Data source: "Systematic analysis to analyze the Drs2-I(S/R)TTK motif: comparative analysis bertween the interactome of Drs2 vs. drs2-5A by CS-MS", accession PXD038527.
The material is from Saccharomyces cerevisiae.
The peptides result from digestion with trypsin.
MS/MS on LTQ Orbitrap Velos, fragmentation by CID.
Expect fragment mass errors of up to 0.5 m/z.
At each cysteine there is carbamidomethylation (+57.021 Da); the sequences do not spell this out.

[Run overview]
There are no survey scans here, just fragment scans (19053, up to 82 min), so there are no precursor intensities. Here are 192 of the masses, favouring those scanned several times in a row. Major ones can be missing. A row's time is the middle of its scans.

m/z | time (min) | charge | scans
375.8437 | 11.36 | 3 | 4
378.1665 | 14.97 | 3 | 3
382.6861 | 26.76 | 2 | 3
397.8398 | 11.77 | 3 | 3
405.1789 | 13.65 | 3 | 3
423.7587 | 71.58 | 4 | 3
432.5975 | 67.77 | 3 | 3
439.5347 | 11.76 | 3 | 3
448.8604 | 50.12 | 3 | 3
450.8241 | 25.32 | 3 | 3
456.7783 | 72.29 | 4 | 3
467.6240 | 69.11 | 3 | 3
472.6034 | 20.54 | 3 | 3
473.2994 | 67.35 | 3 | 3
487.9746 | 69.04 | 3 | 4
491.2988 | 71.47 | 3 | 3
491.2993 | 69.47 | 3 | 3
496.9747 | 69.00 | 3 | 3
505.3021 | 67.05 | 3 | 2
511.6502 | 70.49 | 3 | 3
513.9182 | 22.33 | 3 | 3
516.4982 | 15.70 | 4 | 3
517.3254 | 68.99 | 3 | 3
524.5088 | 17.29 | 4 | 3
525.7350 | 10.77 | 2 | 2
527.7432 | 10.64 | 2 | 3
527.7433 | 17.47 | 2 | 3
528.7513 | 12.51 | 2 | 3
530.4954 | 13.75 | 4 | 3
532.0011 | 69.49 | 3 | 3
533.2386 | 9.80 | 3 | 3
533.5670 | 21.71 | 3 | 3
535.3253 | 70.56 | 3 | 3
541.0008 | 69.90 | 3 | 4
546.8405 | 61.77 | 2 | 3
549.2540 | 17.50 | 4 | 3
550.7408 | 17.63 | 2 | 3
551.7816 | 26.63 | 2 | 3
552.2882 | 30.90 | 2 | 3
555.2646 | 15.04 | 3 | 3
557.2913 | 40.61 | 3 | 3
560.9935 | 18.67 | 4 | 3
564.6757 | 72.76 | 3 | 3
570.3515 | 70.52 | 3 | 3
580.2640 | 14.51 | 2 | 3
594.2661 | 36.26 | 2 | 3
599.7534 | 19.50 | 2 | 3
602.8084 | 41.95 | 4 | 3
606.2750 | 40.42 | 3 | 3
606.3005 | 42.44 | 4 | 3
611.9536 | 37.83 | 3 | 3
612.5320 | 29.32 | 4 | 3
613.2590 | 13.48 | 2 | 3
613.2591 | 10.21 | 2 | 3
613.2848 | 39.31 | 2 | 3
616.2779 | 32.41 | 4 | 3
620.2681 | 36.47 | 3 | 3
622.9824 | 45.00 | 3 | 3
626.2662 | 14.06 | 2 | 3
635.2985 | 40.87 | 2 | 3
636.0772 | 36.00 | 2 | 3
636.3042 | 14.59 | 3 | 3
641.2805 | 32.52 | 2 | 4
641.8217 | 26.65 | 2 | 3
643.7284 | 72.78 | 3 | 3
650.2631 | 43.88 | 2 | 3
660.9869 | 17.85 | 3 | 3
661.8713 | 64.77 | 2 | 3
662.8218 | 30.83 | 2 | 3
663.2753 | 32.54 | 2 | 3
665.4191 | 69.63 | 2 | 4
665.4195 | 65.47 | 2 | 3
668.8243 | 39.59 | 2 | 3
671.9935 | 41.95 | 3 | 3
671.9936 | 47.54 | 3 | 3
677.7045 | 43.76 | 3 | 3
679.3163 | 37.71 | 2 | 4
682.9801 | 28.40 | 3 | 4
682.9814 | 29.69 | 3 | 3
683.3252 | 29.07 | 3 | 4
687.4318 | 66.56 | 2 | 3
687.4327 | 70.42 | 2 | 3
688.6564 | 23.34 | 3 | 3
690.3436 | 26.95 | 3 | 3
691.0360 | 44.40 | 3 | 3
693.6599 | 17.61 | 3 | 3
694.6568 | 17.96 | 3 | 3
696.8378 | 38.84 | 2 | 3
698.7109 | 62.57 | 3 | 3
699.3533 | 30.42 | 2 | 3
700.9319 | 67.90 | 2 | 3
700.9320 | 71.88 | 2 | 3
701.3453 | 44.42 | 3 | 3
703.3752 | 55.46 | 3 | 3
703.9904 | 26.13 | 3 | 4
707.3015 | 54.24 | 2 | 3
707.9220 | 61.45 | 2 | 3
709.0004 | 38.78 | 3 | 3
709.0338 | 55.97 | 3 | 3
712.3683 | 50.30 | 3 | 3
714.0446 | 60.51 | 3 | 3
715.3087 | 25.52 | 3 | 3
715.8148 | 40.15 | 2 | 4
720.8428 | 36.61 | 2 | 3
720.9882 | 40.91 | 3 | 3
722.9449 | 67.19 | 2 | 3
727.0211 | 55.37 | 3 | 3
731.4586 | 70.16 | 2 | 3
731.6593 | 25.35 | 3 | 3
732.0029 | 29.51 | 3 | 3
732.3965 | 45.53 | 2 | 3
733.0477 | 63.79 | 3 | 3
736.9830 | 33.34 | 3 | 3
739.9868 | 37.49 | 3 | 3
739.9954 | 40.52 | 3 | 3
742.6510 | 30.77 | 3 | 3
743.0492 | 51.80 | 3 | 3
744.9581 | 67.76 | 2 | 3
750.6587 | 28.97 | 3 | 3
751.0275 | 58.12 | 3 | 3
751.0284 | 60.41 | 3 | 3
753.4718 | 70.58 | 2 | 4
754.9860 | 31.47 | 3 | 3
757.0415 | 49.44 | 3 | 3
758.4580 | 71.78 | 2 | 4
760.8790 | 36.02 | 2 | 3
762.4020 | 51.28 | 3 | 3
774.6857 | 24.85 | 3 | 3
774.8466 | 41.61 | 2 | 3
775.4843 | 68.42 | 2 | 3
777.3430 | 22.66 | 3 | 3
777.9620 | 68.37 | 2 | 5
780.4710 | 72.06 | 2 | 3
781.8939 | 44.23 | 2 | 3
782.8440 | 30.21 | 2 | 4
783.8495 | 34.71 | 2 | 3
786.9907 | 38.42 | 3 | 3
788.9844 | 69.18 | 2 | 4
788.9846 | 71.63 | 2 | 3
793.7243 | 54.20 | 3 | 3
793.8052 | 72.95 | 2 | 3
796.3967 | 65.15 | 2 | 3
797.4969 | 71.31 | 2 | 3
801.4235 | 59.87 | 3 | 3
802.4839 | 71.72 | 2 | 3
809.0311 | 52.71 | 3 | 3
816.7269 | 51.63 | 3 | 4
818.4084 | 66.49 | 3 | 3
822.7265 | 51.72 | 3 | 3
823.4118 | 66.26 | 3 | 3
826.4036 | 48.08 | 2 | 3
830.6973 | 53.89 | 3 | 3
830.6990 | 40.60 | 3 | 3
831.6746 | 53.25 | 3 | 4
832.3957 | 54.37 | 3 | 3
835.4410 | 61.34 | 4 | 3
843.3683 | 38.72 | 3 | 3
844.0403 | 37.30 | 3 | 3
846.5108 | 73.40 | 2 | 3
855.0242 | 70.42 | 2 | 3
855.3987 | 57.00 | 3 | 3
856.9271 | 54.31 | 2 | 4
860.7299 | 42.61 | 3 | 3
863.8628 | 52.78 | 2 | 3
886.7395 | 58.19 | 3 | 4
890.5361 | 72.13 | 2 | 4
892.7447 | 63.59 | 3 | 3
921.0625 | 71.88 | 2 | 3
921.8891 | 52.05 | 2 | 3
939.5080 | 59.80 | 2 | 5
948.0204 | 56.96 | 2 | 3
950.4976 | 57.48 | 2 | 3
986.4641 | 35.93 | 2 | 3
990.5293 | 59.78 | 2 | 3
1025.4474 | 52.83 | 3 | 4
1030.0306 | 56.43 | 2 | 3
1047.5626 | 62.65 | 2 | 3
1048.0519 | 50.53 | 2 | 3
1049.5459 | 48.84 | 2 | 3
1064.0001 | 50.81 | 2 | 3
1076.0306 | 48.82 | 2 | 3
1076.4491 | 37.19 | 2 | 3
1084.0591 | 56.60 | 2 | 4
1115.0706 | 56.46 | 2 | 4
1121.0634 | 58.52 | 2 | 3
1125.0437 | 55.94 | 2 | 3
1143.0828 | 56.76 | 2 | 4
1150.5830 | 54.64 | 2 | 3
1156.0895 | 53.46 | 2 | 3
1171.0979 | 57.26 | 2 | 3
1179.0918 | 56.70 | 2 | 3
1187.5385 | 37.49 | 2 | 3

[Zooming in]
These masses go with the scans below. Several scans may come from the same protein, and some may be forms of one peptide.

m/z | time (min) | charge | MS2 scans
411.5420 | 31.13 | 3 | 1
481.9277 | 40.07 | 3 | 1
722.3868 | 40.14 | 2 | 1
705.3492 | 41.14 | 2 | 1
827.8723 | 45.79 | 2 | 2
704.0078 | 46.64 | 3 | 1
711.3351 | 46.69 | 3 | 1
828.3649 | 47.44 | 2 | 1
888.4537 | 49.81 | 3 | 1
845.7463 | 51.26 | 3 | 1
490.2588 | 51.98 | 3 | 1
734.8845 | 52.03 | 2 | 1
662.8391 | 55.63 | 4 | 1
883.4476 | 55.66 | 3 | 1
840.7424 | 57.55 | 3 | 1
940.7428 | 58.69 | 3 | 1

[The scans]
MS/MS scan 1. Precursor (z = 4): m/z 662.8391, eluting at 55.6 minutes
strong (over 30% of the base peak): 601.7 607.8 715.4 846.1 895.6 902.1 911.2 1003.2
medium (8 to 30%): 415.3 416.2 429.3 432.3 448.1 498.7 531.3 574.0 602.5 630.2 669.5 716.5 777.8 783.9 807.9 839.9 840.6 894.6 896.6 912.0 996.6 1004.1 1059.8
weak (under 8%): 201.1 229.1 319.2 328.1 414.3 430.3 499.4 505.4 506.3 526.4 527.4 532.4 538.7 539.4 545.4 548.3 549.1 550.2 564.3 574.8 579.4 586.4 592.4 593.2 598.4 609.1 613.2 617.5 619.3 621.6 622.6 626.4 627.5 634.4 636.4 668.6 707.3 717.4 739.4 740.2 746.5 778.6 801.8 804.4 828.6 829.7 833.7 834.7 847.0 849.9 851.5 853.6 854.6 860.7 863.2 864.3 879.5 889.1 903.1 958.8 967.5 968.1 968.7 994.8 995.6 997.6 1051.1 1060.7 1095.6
What it could be: {"IN[Deamidated]ALNEHQLSTHDMNTLALVIDGK": "fair, 75%", "INALN[Deamidated]EHQLSTHDMNTLALVIDGK": "speculative, 15%", "INALNEHQ[Deamidated]LSTHDMNTLALVIDGK": "speculative, 10%"}
The site of the modification is ambiguous.
Protein: Phospholipid-transporting ATPase DRS2 (DRS2, P39524)
Ions assigned (first sequence): a2+ (201.1), b2+ (229.1), y3+ (319.2), y4+ (432.3), b5+ (527.4), y5+ (531.3), y5+ 13C (532.4), b15+++ (574.0), b16+++ (607.8), y7+ (715.4), y7+ 13C (716.5), b21+++ or y21-H2O+++ (777.8), y21+++ (783.9), y15++ or y22+++ (807.9), y8+ (828.6), y8+ 13C (829.7), y23+++ (846.1), b16-H2O++ (902.1), b16++ (911.2), b18++ (1003.2), b19++ (1059.8)

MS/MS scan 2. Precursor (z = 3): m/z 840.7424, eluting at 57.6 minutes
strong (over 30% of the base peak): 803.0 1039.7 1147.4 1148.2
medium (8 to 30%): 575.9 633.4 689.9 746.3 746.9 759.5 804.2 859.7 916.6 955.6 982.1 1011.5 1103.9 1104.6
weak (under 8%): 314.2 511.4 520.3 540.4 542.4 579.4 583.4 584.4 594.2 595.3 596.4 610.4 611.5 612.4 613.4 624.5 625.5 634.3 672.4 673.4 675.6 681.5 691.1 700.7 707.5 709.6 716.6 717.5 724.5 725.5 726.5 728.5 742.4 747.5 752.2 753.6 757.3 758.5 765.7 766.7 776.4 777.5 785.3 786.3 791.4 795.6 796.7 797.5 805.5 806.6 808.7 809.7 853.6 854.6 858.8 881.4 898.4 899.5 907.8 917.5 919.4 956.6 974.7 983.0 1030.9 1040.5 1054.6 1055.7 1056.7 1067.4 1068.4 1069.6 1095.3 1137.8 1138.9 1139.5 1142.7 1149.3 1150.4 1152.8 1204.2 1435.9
What it could be: {"LLSEDMNLLIIN[Deamidated]EETRDDTER": "firm, 98%"}
Protein: Phospholipid-transporting ATPase DRS2 (DRS2, P39524)
Ions assigned: b3+ (314.2), y4+ (520.3), y9++ (575.9), y10++ (633.4), y11++ (689.9), y12++ (746.3), y19-H2O+++ (759.5), y6+ (791.4), y13++ (803.0), y14++ (859.7), y15++ or b8+ (916.6), y16++ (982.1), b9-H2O+ (1011.5), y17++ (1039.7), y18++ (1103.9), b10+ (1142.7), y19++ (1147.4), y9+ (1150.4), y20++ (1204.2)

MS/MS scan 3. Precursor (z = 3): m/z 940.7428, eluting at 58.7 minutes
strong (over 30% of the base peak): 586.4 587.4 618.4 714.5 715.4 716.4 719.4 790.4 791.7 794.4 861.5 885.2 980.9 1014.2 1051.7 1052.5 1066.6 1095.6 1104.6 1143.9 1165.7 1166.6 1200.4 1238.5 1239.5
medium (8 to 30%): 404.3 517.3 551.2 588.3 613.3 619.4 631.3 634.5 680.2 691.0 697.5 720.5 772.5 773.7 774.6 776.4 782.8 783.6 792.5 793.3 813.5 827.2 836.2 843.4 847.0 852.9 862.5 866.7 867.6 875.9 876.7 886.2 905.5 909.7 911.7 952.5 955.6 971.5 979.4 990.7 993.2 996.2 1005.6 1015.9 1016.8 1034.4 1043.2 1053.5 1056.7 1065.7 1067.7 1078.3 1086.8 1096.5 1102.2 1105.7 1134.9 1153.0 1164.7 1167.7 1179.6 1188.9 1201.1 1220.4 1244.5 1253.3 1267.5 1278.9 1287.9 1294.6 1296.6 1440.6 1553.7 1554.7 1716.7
What it could be: {"DISEGEYEEWN[Deamidated]SIYNEAATTLDNR": "good, 95%"}
Protein: Phospholipid-transporting ATPase DRS2 (DRS2, P39524)
Ions assigned: y3+ (404.3), y4+ (517.3), y5+ (618.4), y5+ 13C (619.4), b6+ (631.3), y11++ (634.5), y12++ (691.0), y6+ (719.4), y6+ 13C (720.5), y7-H2O+ (772.5), b7-H2O+ (776.4), y7+ (790.4), y14++ (791.7), b7+ (794.4), y8+ (861.5), y8+ 13C (862.5), y15++ (885.2), b16-H2O++ (971.5), b16++ (980.9), y17++ (1014.2), b17++ (1015.9), b9-H2O+ (1034.4), b18++ (1051.7), b9+ (1052.5), b9+ 13C (1053.5), y18++ (1095.6), b19++ (1102.2), y10+ (1104.6), y10+ 13C (1105.7), b10+ (1238.5), b10+ 13C (1239.5), y21++ (1253.3), y11+ (1267.5), y22++ (1296.6), b12+ (1440.6), b13+ (1553.7), b13+ 13C (1554.7), b14+ (1716.7)

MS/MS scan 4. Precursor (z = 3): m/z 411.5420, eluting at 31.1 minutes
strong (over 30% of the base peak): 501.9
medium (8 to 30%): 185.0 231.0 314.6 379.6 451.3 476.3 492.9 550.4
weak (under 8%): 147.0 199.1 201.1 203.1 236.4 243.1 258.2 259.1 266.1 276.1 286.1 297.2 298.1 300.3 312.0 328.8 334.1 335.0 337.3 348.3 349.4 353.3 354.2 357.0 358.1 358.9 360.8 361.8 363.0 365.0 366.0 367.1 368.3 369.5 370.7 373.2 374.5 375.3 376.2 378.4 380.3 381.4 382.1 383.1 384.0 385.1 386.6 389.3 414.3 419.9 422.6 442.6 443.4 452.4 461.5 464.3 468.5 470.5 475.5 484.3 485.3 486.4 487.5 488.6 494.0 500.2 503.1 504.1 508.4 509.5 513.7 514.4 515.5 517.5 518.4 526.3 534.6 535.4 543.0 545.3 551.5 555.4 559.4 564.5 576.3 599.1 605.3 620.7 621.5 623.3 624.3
What it could be: {"DDTERNLLEK": "firm, 99%"}
Protein: Phospholipid-transporting ATPase DRS2 (DRS2, P39524)
Ions assigned: b2+ (231.0), y2+ (276.1), y7++ (451.3), y8-H2O++ (492.9), y8++ (501.9), y9-H2O++ (550.4)

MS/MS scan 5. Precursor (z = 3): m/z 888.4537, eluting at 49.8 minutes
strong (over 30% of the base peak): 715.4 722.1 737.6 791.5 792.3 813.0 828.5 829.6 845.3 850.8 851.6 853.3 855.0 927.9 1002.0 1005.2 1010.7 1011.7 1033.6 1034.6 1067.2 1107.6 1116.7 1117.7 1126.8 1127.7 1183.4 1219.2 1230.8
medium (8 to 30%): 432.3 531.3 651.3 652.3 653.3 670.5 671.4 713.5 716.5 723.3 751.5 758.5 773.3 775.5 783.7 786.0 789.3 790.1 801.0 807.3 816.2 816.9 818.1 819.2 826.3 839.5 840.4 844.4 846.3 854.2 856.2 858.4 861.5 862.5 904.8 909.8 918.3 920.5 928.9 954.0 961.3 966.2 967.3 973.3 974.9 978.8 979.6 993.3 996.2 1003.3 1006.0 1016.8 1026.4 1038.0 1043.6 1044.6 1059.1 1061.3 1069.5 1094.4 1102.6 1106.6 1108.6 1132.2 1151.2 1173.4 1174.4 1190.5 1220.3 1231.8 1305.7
What it could be: {"INALNEHQLSTHDM[Oxidation]NTLALVIDGK": "firm, 99%"}
Protein: Phospholipid-transporting ATPase DRS2 (DRS2, P39524)
Ions assigned: y4+ (432.3), y5+ (531.3), y12++ (653.3), y7+ (715.4), y7+ 13C (716.5), y13++ (722.1), b13++ (737.6), y22+++ (813.0), y15++ (816.2), y8+ (828.5), y23+++ (850.8), b8+ (920.5), b17++ (974.9), y18++ (1005.2), b18++ (1010.7), b9+ (1033.6), b9+ 13C (1034.6), y10+ (1043.6), b19++ (1067.2), y19++ (1069.5), b10-H2O+ (1102.6), b20++ (1116.7), y20++ (1126.8), y21++ (1183.4), y11+ (1190.5), b22++ (1230.8), y12+ (1305.7)

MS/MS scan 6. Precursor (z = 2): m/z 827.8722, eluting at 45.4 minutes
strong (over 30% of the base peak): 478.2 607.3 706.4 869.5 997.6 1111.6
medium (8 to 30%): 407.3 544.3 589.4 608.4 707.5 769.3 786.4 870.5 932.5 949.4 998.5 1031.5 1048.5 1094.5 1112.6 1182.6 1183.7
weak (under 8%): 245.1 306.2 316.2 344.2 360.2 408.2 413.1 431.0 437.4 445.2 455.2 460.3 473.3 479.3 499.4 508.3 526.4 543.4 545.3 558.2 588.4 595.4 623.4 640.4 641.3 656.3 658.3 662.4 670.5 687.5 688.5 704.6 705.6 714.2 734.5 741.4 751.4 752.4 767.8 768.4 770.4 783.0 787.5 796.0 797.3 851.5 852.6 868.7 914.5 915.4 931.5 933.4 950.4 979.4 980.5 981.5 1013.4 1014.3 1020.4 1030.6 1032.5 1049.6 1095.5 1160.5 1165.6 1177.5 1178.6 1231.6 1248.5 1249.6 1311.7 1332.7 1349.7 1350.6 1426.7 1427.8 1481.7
What it could be: {"LDDEANQYVEATMR": "firm, 99%"}
Protein: Phospholipid-transporting ATPase DRS2 (DRS2, P39524)
Ions assigned: y2+ (306.2), a3+ (316.2), b3+ (344.2), y3+ (407.3), y3+ 13C (408.2), a4+ (445.2), b4-H2O+ (455.2), y4-H2O+ (460.3), b4+ (473.3), y4+ (478.2), y4+ 13C (479.3), b5+ (544.3), b5+ 13C (545.3), y5-H2O+ (589.4), y5+ (607.3), y5+ 13C (608.4), b6-H2O+ (640.4), b6-NH3+ (641.3), y11++ (656.3), b6+ (658.3), y6-H2O+ (688.5), y6+ (706.4), y6+ 13C (707.5), b7-H2O+ (768.4), b7-NH3+ (769.3), b7-NH3+ 13C (770.4), b7+ (786.4), b7+ 13C (787.5), y7-H2O+ (851.5), y7-H2O+ 13C (852.6), y7+ (869.5), y7+ 13C (870.5), b8-NH3+ (932.5), b8-NH3+ 13C (933.4), b8+ (949.4), b8+ 13C (950.4), y8-H2O+ (979.4), y8-NH3+ (980.5), y8-NH3+ 13C (981.5), y8+ (997.6), y8+ 13C (998.5), b9-NH3+ (1031.5), b9-NH3+ 13C (1032.5), b9+ (1048.5), b9+ 13C (1049.6), y9-NH3+ (1094.5), y9-NH3+ 13C (1095.5), y9+ (1111.6), y9+ 13C (1112.6), b10-NH3+ (1160.5), y10-NH3+ (1165.6), b10+ (1177.5), b10+ 13C (1178.6), y10+ (1182.6), y10+ 13C (1183.7), b11-NH3+ (1231.6), b11+ (1248.5), b11+ 13C (1249.6), y11+ (1311.7), b12-NH3+ (1332.7), b12+ (1349.7), y12+ (1426.7), y12+ 13C (1427.8)

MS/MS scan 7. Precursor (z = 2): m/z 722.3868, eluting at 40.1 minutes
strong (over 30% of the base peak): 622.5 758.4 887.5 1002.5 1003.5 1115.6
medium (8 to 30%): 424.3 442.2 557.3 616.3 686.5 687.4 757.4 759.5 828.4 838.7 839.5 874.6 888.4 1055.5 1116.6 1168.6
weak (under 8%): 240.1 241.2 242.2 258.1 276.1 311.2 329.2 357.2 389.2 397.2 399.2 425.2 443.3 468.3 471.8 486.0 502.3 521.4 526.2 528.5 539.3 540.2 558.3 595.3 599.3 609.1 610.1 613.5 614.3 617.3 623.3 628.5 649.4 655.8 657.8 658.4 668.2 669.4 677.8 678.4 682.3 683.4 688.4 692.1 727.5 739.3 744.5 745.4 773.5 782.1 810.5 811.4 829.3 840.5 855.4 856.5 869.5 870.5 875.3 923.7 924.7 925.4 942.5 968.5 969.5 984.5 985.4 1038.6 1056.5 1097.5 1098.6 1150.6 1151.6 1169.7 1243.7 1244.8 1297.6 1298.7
What it could be: {"AEKLDEAANLIEK": "firm, 99%"}
Protein: Phospholipid-transporting ATPase DRS2 (DRS2, P39524)
Ions assigned: y2-H2O+ (258.1), y2+ (276.1), b3-H2O+ (311.2), b3+ (329.2), y3+ (389.2), b4-H2O+ (424.3), b4+ (442.2), b4+ 13C (443.3), y4+ (502.3), b5-H2O+ (539.3), b5+ (557.3), y5+ (616.3), y5+ 13C (617.3), y11++ (622.5), b6-H2O+ (668.2), y6+ (687.4), y6+ 13C (688.4), b7-H2O+ (739.3), b7+ (757.4), y7+ (758.4), y7+ 13C (759.5), b8+ (828.4), b8+ 13C (829.3), y8-H2O+ (869.5), y8+ (887.5), y8+ 13C (888.4), b9-NH3+ (925.4), b9+ (942.5), y9-H2O+ (984.5), y9+ (1002.5), y9+ 13C (1003.5), b10-NH3+ (1038.6), b10+ (1055.5), b10+ 13C (1056.5), y10-H2O+ (1097.5), y10+ (1115.6), y10+ 13C (1116.6), b11-NH3+ (1151.6), b11+ (1168.6), b11+ 13C (1169.7), y11+ (1243.7), y11+ 13C (1244.8), b12+ (1297.6), b12+ 13C (1298.7)

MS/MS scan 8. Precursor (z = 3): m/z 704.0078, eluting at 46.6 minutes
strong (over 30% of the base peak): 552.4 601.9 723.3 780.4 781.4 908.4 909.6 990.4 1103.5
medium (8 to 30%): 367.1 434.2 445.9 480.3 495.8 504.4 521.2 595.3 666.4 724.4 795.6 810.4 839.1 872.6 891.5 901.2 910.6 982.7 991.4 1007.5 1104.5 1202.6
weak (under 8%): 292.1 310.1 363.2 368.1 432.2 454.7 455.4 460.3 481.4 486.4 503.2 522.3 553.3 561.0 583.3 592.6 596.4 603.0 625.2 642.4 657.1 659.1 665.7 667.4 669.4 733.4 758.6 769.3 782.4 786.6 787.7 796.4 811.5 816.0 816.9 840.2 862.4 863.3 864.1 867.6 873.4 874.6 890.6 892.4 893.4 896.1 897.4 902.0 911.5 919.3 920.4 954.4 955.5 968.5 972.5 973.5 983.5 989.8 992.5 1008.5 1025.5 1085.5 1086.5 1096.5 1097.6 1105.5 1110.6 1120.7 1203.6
What it could be: {"YQAASPDEGALVQGGADLGYK": "firm, 99%"}
Protein: Phospholipid-transporting ATPase DRS2 (DRS2, P39524)
Ions assigned: y2+ (310.1), b3+ (363.2), y3+ (367.1), y3+ 13C (368.1), b4+ (434.2), y4+ (480.3), y4+ 13C (481.4), b5-H2O+ (503.2), y10++ (504.4), b5+ (521.2), b5+ 13C (522.3), b11++ (552.4), y5+ (595.3), b12++ (601.9), y6+ (666.4), y6+ 13C (667.4), y7+ (723.3), y7+ 13C (724.4), y8+ (780.4), y8+ 13C (781.4), y16++ (795.6), y17++ (839.1), b8+ (862.4), b8+ 13C (863.3), b18++ (872.6), b19++ or y19-H2O++ (901.2), y9+ (908.4), y9+ 13C (909.6), b9+ (919.3), b9+ 13C (920.4), b20++ (982.7), b10+ (990.4), b10+ 13C (991.4), y10+ (1007.5), y10+ 13C (1008.5), b11-H2O+ (1085.5), b11+ (1103.5), b11+ 13C (1104.5), b12+ (1202.6), b12+ 13C (1203.6)

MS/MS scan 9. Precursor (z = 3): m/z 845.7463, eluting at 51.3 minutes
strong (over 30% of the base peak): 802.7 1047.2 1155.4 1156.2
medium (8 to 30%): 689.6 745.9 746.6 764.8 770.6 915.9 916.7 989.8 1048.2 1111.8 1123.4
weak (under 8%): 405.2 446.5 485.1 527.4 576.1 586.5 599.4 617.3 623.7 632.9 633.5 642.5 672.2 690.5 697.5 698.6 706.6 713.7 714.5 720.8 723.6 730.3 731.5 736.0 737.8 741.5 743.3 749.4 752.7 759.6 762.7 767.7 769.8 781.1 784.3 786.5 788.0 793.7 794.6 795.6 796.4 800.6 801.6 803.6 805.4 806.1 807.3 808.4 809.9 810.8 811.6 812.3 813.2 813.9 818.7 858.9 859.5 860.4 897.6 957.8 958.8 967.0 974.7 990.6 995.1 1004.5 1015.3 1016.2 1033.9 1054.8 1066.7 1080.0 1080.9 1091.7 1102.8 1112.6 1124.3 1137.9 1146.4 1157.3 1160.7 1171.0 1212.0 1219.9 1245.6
Compared with scan 2, this peptide measures about 15.01 Da heavier. The peaks in common include scan 2's y11++, y12++ and y13++. Shifted by that mass, divided by the ion's charge: scan 2's y16++ to 989.8, y17++ to 1047.2, y18++ to 1111.8, y19++ to 1155.4.
What it could be: {"LLSEDM[Oxidation]NLLIINEETRDDTER": "firm, 99%"}
Protein: Phospholipid-transporting ATPase DRS2 (DRS2, P39524)
Ions assigned: y5-H2O+ (617.3), y10++ (632.9), y11++ (689.6), y12++ (745.9), y19-H2O+++ or y19-NH3+++ (764.8), y19+++ (770.6), y13++ (802.7), y15++ (915.9), y16++ (989.8), y17++ (1047.2), y18++ (1111.8), y19++ (1155.4)

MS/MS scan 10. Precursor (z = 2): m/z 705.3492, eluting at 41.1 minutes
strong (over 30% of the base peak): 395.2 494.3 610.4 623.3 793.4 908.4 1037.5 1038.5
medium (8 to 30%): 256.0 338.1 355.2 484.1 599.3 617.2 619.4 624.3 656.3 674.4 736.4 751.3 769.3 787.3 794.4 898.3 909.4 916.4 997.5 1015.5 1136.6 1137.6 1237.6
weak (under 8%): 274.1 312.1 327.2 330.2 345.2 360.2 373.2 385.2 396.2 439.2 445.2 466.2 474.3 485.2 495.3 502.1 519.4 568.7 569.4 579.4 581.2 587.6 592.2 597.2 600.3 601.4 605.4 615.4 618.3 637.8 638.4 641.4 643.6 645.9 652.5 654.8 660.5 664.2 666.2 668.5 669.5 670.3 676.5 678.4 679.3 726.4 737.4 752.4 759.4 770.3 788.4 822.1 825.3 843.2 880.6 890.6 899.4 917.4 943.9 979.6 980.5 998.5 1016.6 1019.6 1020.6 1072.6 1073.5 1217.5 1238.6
What it could be: {"TATVEDGIEVGYR": "firm, 99%"}
Protein: Phospholipid-transporting ATPase DRS2 (DRS2, P39524)
Ions assigned: b3-H2O+ (256.0), b3+ (274.1), y2+ (338.1), a4+ (345.2), b4-H2O+ (355.2), b4+ (373.2), y3+ (395.2), y3+ 13C (396.2), a5+ (474.3), b5-H2O+ (484.1), b5-H2O+ 13C (485.2), y4+ (494.3), y4+ 13C (495.3), b6-H2O+ (599.3), b6-H2O+ 13C (600.3), y5-H2O+ (605.4), y11-H2O++ (610.4), b6+ (617.2), b6+ 13C (618.3), y11++ (619.4), y5+ (623.3), y5+ 13C (624.3), b7-H2O+ (656.3), b7+ (674.4), y6+ (736.4), y6+ 13C (737.4), a8+ (759.4), b8-H2O+ (769.3), b8-H2O+ 13C (770.3), b8+ (787.3), b8+ 13C (788.4), y7+ (793.4), y7+ 13C (794.4), b9-H2O+ (898.3), b9-H2O+ 13C (899.4), y8+ (908.4), y8+ 13C (909.4), b9+ (916.4), b9+ 13C (917.4), b10-H2O+ (997.5), b10-H2O+ 13C (998.5), b10+ (1015.5), b10+ 13C (1016.6), y9-H2O+ (1019.6), y9-H2O+ 13C (1020.6), y9+ (1037.5), y9+ 13C (1038.5), b11+ (1072.6), y10+ (1136.6), y10+ 13C (1137.6), b12-H2O+ (1217.5), y11+ (1237.6), y11+ 13C (1238.6)

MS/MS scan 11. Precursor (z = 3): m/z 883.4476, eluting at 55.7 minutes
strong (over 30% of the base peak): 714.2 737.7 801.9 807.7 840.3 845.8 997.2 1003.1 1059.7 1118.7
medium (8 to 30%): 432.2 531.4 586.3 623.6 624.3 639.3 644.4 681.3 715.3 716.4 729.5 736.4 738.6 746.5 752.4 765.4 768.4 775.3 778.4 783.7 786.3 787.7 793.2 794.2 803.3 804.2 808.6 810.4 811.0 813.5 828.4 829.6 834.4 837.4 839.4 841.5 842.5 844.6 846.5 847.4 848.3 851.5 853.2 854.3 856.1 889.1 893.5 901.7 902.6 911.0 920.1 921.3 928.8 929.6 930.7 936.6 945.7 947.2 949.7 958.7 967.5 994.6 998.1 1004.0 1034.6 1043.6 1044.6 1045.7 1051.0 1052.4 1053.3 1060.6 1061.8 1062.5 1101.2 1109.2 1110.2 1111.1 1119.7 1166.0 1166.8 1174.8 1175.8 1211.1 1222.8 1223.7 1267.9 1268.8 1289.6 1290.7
Against scan 5, this peptide measures about 15.02 Da lighter. Shared peaks include that scan's b13++, y4+, y5+, y8+ and y10+. Shifted by that mass, divided by the ion's charge: scan 5's b17++ to 967.5, b18++ to 1003.1, b19++ to 1059.7, b20++ to 1109.2, y13++ to 714.2.
What it could be: {"INALN[Deamidated]EHQLSTHDMNTLALVIDGK": "fair, 65%", "IN[Deamidated]ALNEHQLSTHDMNTLALVIDGK": "speculative, 25%"}
The site of the modification is ambiguous.
Protein: Phospholipid-transporting ATPase DRS2 (DRS2, P39524)
Ions assigned (first sequence): y4+ (432.2), y5+ (531.4), y6+ (644.4), y13++ (714.2), b13++ (737.7), b7-H2O+ (775.3), b14++ (803.3), y22+++ or y15++ (807.7), y8+ (828.4), y8+ 13C (829.6), y23+++ (845.8), b16++ (911.0), b17++ (967.5), y18++ (997.2), b18++ (1003.1), b9+ (1034.6), y10+ (1043.6), y10+ 13C (1044.6), b19++ (1059.7), y19++ (1061.8), b20++ (1109.2), y21++ (1175.8), y22++ (1211.1), y12+ (1289.6), y12+ 13C (1290.7)

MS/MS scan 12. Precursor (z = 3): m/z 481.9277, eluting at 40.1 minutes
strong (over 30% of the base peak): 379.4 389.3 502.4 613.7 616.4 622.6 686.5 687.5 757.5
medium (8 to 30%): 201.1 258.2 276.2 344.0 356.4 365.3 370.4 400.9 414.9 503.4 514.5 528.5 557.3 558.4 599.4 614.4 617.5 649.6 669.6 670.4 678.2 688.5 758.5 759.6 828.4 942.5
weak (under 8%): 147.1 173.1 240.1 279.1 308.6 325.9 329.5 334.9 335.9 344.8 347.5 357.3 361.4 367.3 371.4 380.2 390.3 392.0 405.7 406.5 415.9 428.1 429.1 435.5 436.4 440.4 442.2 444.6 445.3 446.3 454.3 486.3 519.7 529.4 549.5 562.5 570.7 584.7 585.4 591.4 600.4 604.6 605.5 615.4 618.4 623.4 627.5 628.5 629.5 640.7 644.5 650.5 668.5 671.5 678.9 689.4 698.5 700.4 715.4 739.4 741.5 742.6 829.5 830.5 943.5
The same neutral mass as scan 7, in a different charge state and at about the same time. Shared peaks include scan 7's b8+, b9+, y2+, y3+, y4+, y5+, y6+ and y11++.
What it could be: {"AEKLDEAANLIEK": "firm, 99%"}
Protein: Phospholipid-transporting ATPase DRS2 (DRS2, P39524)
Ions assigned: b2+ (201.1), y2-H2O+ (258.2), y2+ (276.2), b6++ (344.0), b7-H2O++ (370.4), b7++ (379.4), y3+ (389.3), y3+ 13C (390.3), b8++ (414.9), y4+ (502.4), y4+ 13C (503.4), b10++ (528.5), b5+ (557.3), y5-NH3+ (599.4), y5-NH3+ 13C (600.4), y5+ (616.4), y5+ 13C (617.5), y11++ (622.6), b12++ (649.6), y6-NH3+ (670.4), y6-NH3+ 13C (671.5), b6+ (686.5), y6+ (687.5), y6+ 13C (688.5), b7+ (757.5), b8+ (828.4), b8+ 13C (829.5), b9+ (942.5), b9+ 13C (943.5)

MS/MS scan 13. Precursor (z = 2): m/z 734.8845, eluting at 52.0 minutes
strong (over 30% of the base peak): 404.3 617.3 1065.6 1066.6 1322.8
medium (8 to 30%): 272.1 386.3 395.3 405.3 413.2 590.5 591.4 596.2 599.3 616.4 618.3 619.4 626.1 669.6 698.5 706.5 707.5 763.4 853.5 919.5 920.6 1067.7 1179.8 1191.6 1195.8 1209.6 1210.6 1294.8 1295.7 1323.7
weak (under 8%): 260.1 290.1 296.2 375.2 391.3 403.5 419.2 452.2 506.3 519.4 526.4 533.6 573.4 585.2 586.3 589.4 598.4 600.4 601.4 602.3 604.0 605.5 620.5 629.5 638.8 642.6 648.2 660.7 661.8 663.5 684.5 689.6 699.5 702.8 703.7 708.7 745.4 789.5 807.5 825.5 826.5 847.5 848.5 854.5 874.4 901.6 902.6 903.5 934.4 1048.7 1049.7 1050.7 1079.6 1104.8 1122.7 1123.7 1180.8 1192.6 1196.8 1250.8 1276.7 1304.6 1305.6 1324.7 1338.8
What it could be: {"MSAIFRFPDGSIK": "firm, 99%"}
Protein: Phospholipid-transporting ATPase DRS2 (DRS2, P39524)
Ions assigned: b3-H2O+ (272.1), b3+ (290.1), a4+ (375.2), y4-H2O+ (386.3), y4+ (404.3), y4+ 13C (405.3), y5+ (519.4), y10++ (590.5), y6-H2O+ (598.4), y6-NH3+ (599.3), y6-NH3+ 13C (600.4), y6+ (616.4), y11++ (626.1), y12++ (669.6), b6+ (706.5), b6+ 13C (707.5), y7-H2O+ (745.4), y7+ (763.4), a7+ (825.5), b7+ (853.5), b7+ 13C (854.5), y8-H2O+ (901.6), y8+ (919.5), b9+ (1065.6), y9+ (1066.6), y9+ 13C (1067.7), b10+ (1122.7), b10+ 13C (1123.7), y10+ (1179.8), y10+ 13C (1180.8), b11-H2O+ (1191.6), b11+ (1209.6), b11+ 13C (1210.6), y11+ (1250.8), b12-H2O+ (1304.6), b12+ (1322.8), b12+ 13C (1323.7)

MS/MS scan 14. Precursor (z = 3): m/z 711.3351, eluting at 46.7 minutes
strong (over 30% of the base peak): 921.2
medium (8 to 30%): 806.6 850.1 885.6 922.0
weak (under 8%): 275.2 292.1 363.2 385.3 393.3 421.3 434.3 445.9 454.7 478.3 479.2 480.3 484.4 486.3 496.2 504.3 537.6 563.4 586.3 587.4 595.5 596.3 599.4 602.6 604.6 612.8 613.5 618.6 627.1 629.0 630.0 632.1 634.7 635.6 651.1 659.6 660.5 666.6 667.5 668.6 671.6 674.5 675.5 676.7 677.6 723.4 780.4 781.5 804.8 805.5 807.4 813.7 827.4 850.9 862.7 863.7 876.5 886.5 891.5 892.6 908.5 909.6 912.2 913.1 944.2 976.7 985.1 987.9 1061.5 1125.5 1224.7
What it could be: none found

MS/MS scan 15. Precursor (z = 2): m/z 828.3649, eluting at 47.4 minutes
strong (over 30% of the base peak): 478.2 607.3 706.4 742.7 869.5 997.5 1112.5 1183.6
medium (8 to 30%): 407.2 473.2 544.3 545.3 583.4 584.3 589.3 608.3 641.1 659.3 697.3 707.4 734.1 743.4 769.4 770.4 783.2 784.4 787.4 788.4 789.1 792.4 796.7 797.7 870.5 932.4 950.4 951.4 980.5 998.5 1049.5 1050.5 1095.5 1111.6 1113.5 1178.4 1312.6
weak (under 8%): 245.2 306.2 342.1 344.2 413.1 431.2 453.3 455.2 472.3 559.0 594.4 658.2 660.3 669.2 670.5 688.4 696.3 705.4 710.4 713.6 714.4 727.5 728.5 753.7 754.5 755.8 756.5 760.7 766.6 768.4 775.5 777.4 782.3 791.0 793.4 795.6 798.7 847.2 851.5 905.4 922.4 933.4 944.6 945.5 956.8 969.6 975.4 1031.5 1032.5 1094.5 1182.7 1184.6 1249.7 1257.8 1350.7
Against scan 6, this peptide measures about 0.99 Da heavier. The peaks in common include scan 6's b5+, y2+, y3+, y4+, y5+, y6+, y7+ and y8+.
What it could be: {"LDDEAN[Deamidated]QYVEATMR": "good, 95%"}
Protein: Phospholipid-transporting ATPase DRS2 (DRS2, P39524)
Ions assigned: y2+ (306.2), b3+ (344.2), y3+ (407.2), b4-H2O+ (455.2), b4+ (473.2), y4+ (478.2), b5+ (544.3), y5-H2O+ (589.3), y5+ (607.3), y5+ 13C (608.3), b6+ (659.3), b6+ 13C (660.3), y6-H2O+ (688.4), y6+ (706.4), y6+ 13C (707.4), y12++ (714.4), b7-H2O+ (769.4), b7-H2O+ 13C (770.4), b7+ (787.4), y7-H2O+ (851.5), y7+ (869.5), y7+ 13C (870.5), a8+ (922.4), b8-H2O+ (932.4), b8+ (950.4), b8+ 13C (951.4), y8-NH3+ (980.5), y8+ (997.5), y8+ 13C (998.5), b9-H2O+ (1031.5), b9+ (1049.5), b9+ 13C (1050.5), y9-H2O+ (1094.5), y9-NH3+ (1095.5), y9+ (1112.5), y9+ 13C (1113.5), b10+ (1178.4), y10+ (1183.6), y10+ 13C (1184.6), b11+ (1249.7), y11+ (1312.6), b12+ (1350.7)

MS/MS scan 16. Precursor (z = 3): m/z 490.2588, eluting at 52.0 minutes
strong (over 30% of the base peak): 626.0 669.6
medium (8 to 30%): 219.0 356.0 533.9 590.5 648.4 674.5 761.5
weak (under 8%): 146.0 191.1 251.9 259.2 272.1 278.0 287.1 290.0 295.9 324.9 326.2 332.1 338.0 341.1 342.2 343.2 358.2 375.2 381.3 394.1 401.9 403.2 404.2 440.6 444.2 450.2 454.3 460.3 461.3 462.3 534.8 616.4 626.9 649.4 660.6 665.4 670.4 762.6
Same neutral mass as scan 13, in a different charge state and at about the same time. The peaks in common include that scan's b3+, y4+, y10++, y11++ and y12++.
What it could be: {"MSAIFRFPDGSIK": "firm, 99%"}
Protein: Phospholipid-transporting ATPase DRS2 (DRS2, P39524)
Ions assigned: a2+ (191.1), b2+ (219.0), b3-H2O+ (272.1), b3+ (290.0), y4+ (404.2), y8++ (460.3), y9++ (533.9), y10++ (590.5), y11++ (626.0), y12++ (669.6)

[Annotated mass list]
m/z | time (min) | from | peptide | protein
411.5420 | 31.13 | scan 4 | DDTERNLLEK | DRS2
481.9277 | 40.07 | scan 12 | AEKLDEAANLIEK | DRS2
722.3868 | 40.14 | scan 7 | AEKLDEAANLIEK | DRS2
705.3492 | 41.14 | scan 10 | TATVEDGIEVGYR | DRS2
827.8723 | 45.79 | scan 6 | LDDEANQYVEATMR | DRS2
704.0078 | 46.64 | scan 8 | YQAASPDEGALVQGGADLGYK | DRS2
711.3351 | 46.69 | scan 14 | not assigned | -
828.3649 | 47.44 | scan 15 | LDDEAN[Deamidated]QYVEATMR | DRS2
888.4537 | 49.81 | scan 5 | INALNEHQLSTHDM[Oxidation]NTLALVIDGK | DRS2
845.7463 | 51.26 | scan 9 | LLSEDM[Oxidation]NLLIINEETRDDTER | DRS2
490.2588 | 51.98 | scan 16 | MSAIFRFPDGSIK | DRS2
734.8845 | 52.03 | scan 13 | MSAIFRFPDGSIK | DRS2
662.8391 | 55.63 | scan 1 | IN[Deamidated]ALNEHQLSTHDMNTLALVIDGK (site uncertain) | DRS2
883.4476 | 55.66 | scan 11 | INALN[Deamidated]EHQLSTHDMNTLALVIDGK (site uncertain) | DRS2
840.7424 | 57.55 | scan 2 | LLSEDMNLLIIN[Deamidated]EETRDDTER | DRS2
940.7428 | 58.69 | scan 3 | DISEGEYEEWN[Deamidated]SIYNEAATTLDNR | DRS2

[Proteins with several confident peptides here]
- Scans 1, 2, 3, 4, 5, 6, 7, 8, 9, 10, 11, 12, 13, 15 and 16: 9 peptides of Phospholipid-transporting ATPase DRS2 (DRS2, P39524). These scans cover residues 591-603, 648-668, 705-717, 731-744, 763-799 and 851-900 of its 1355 residues.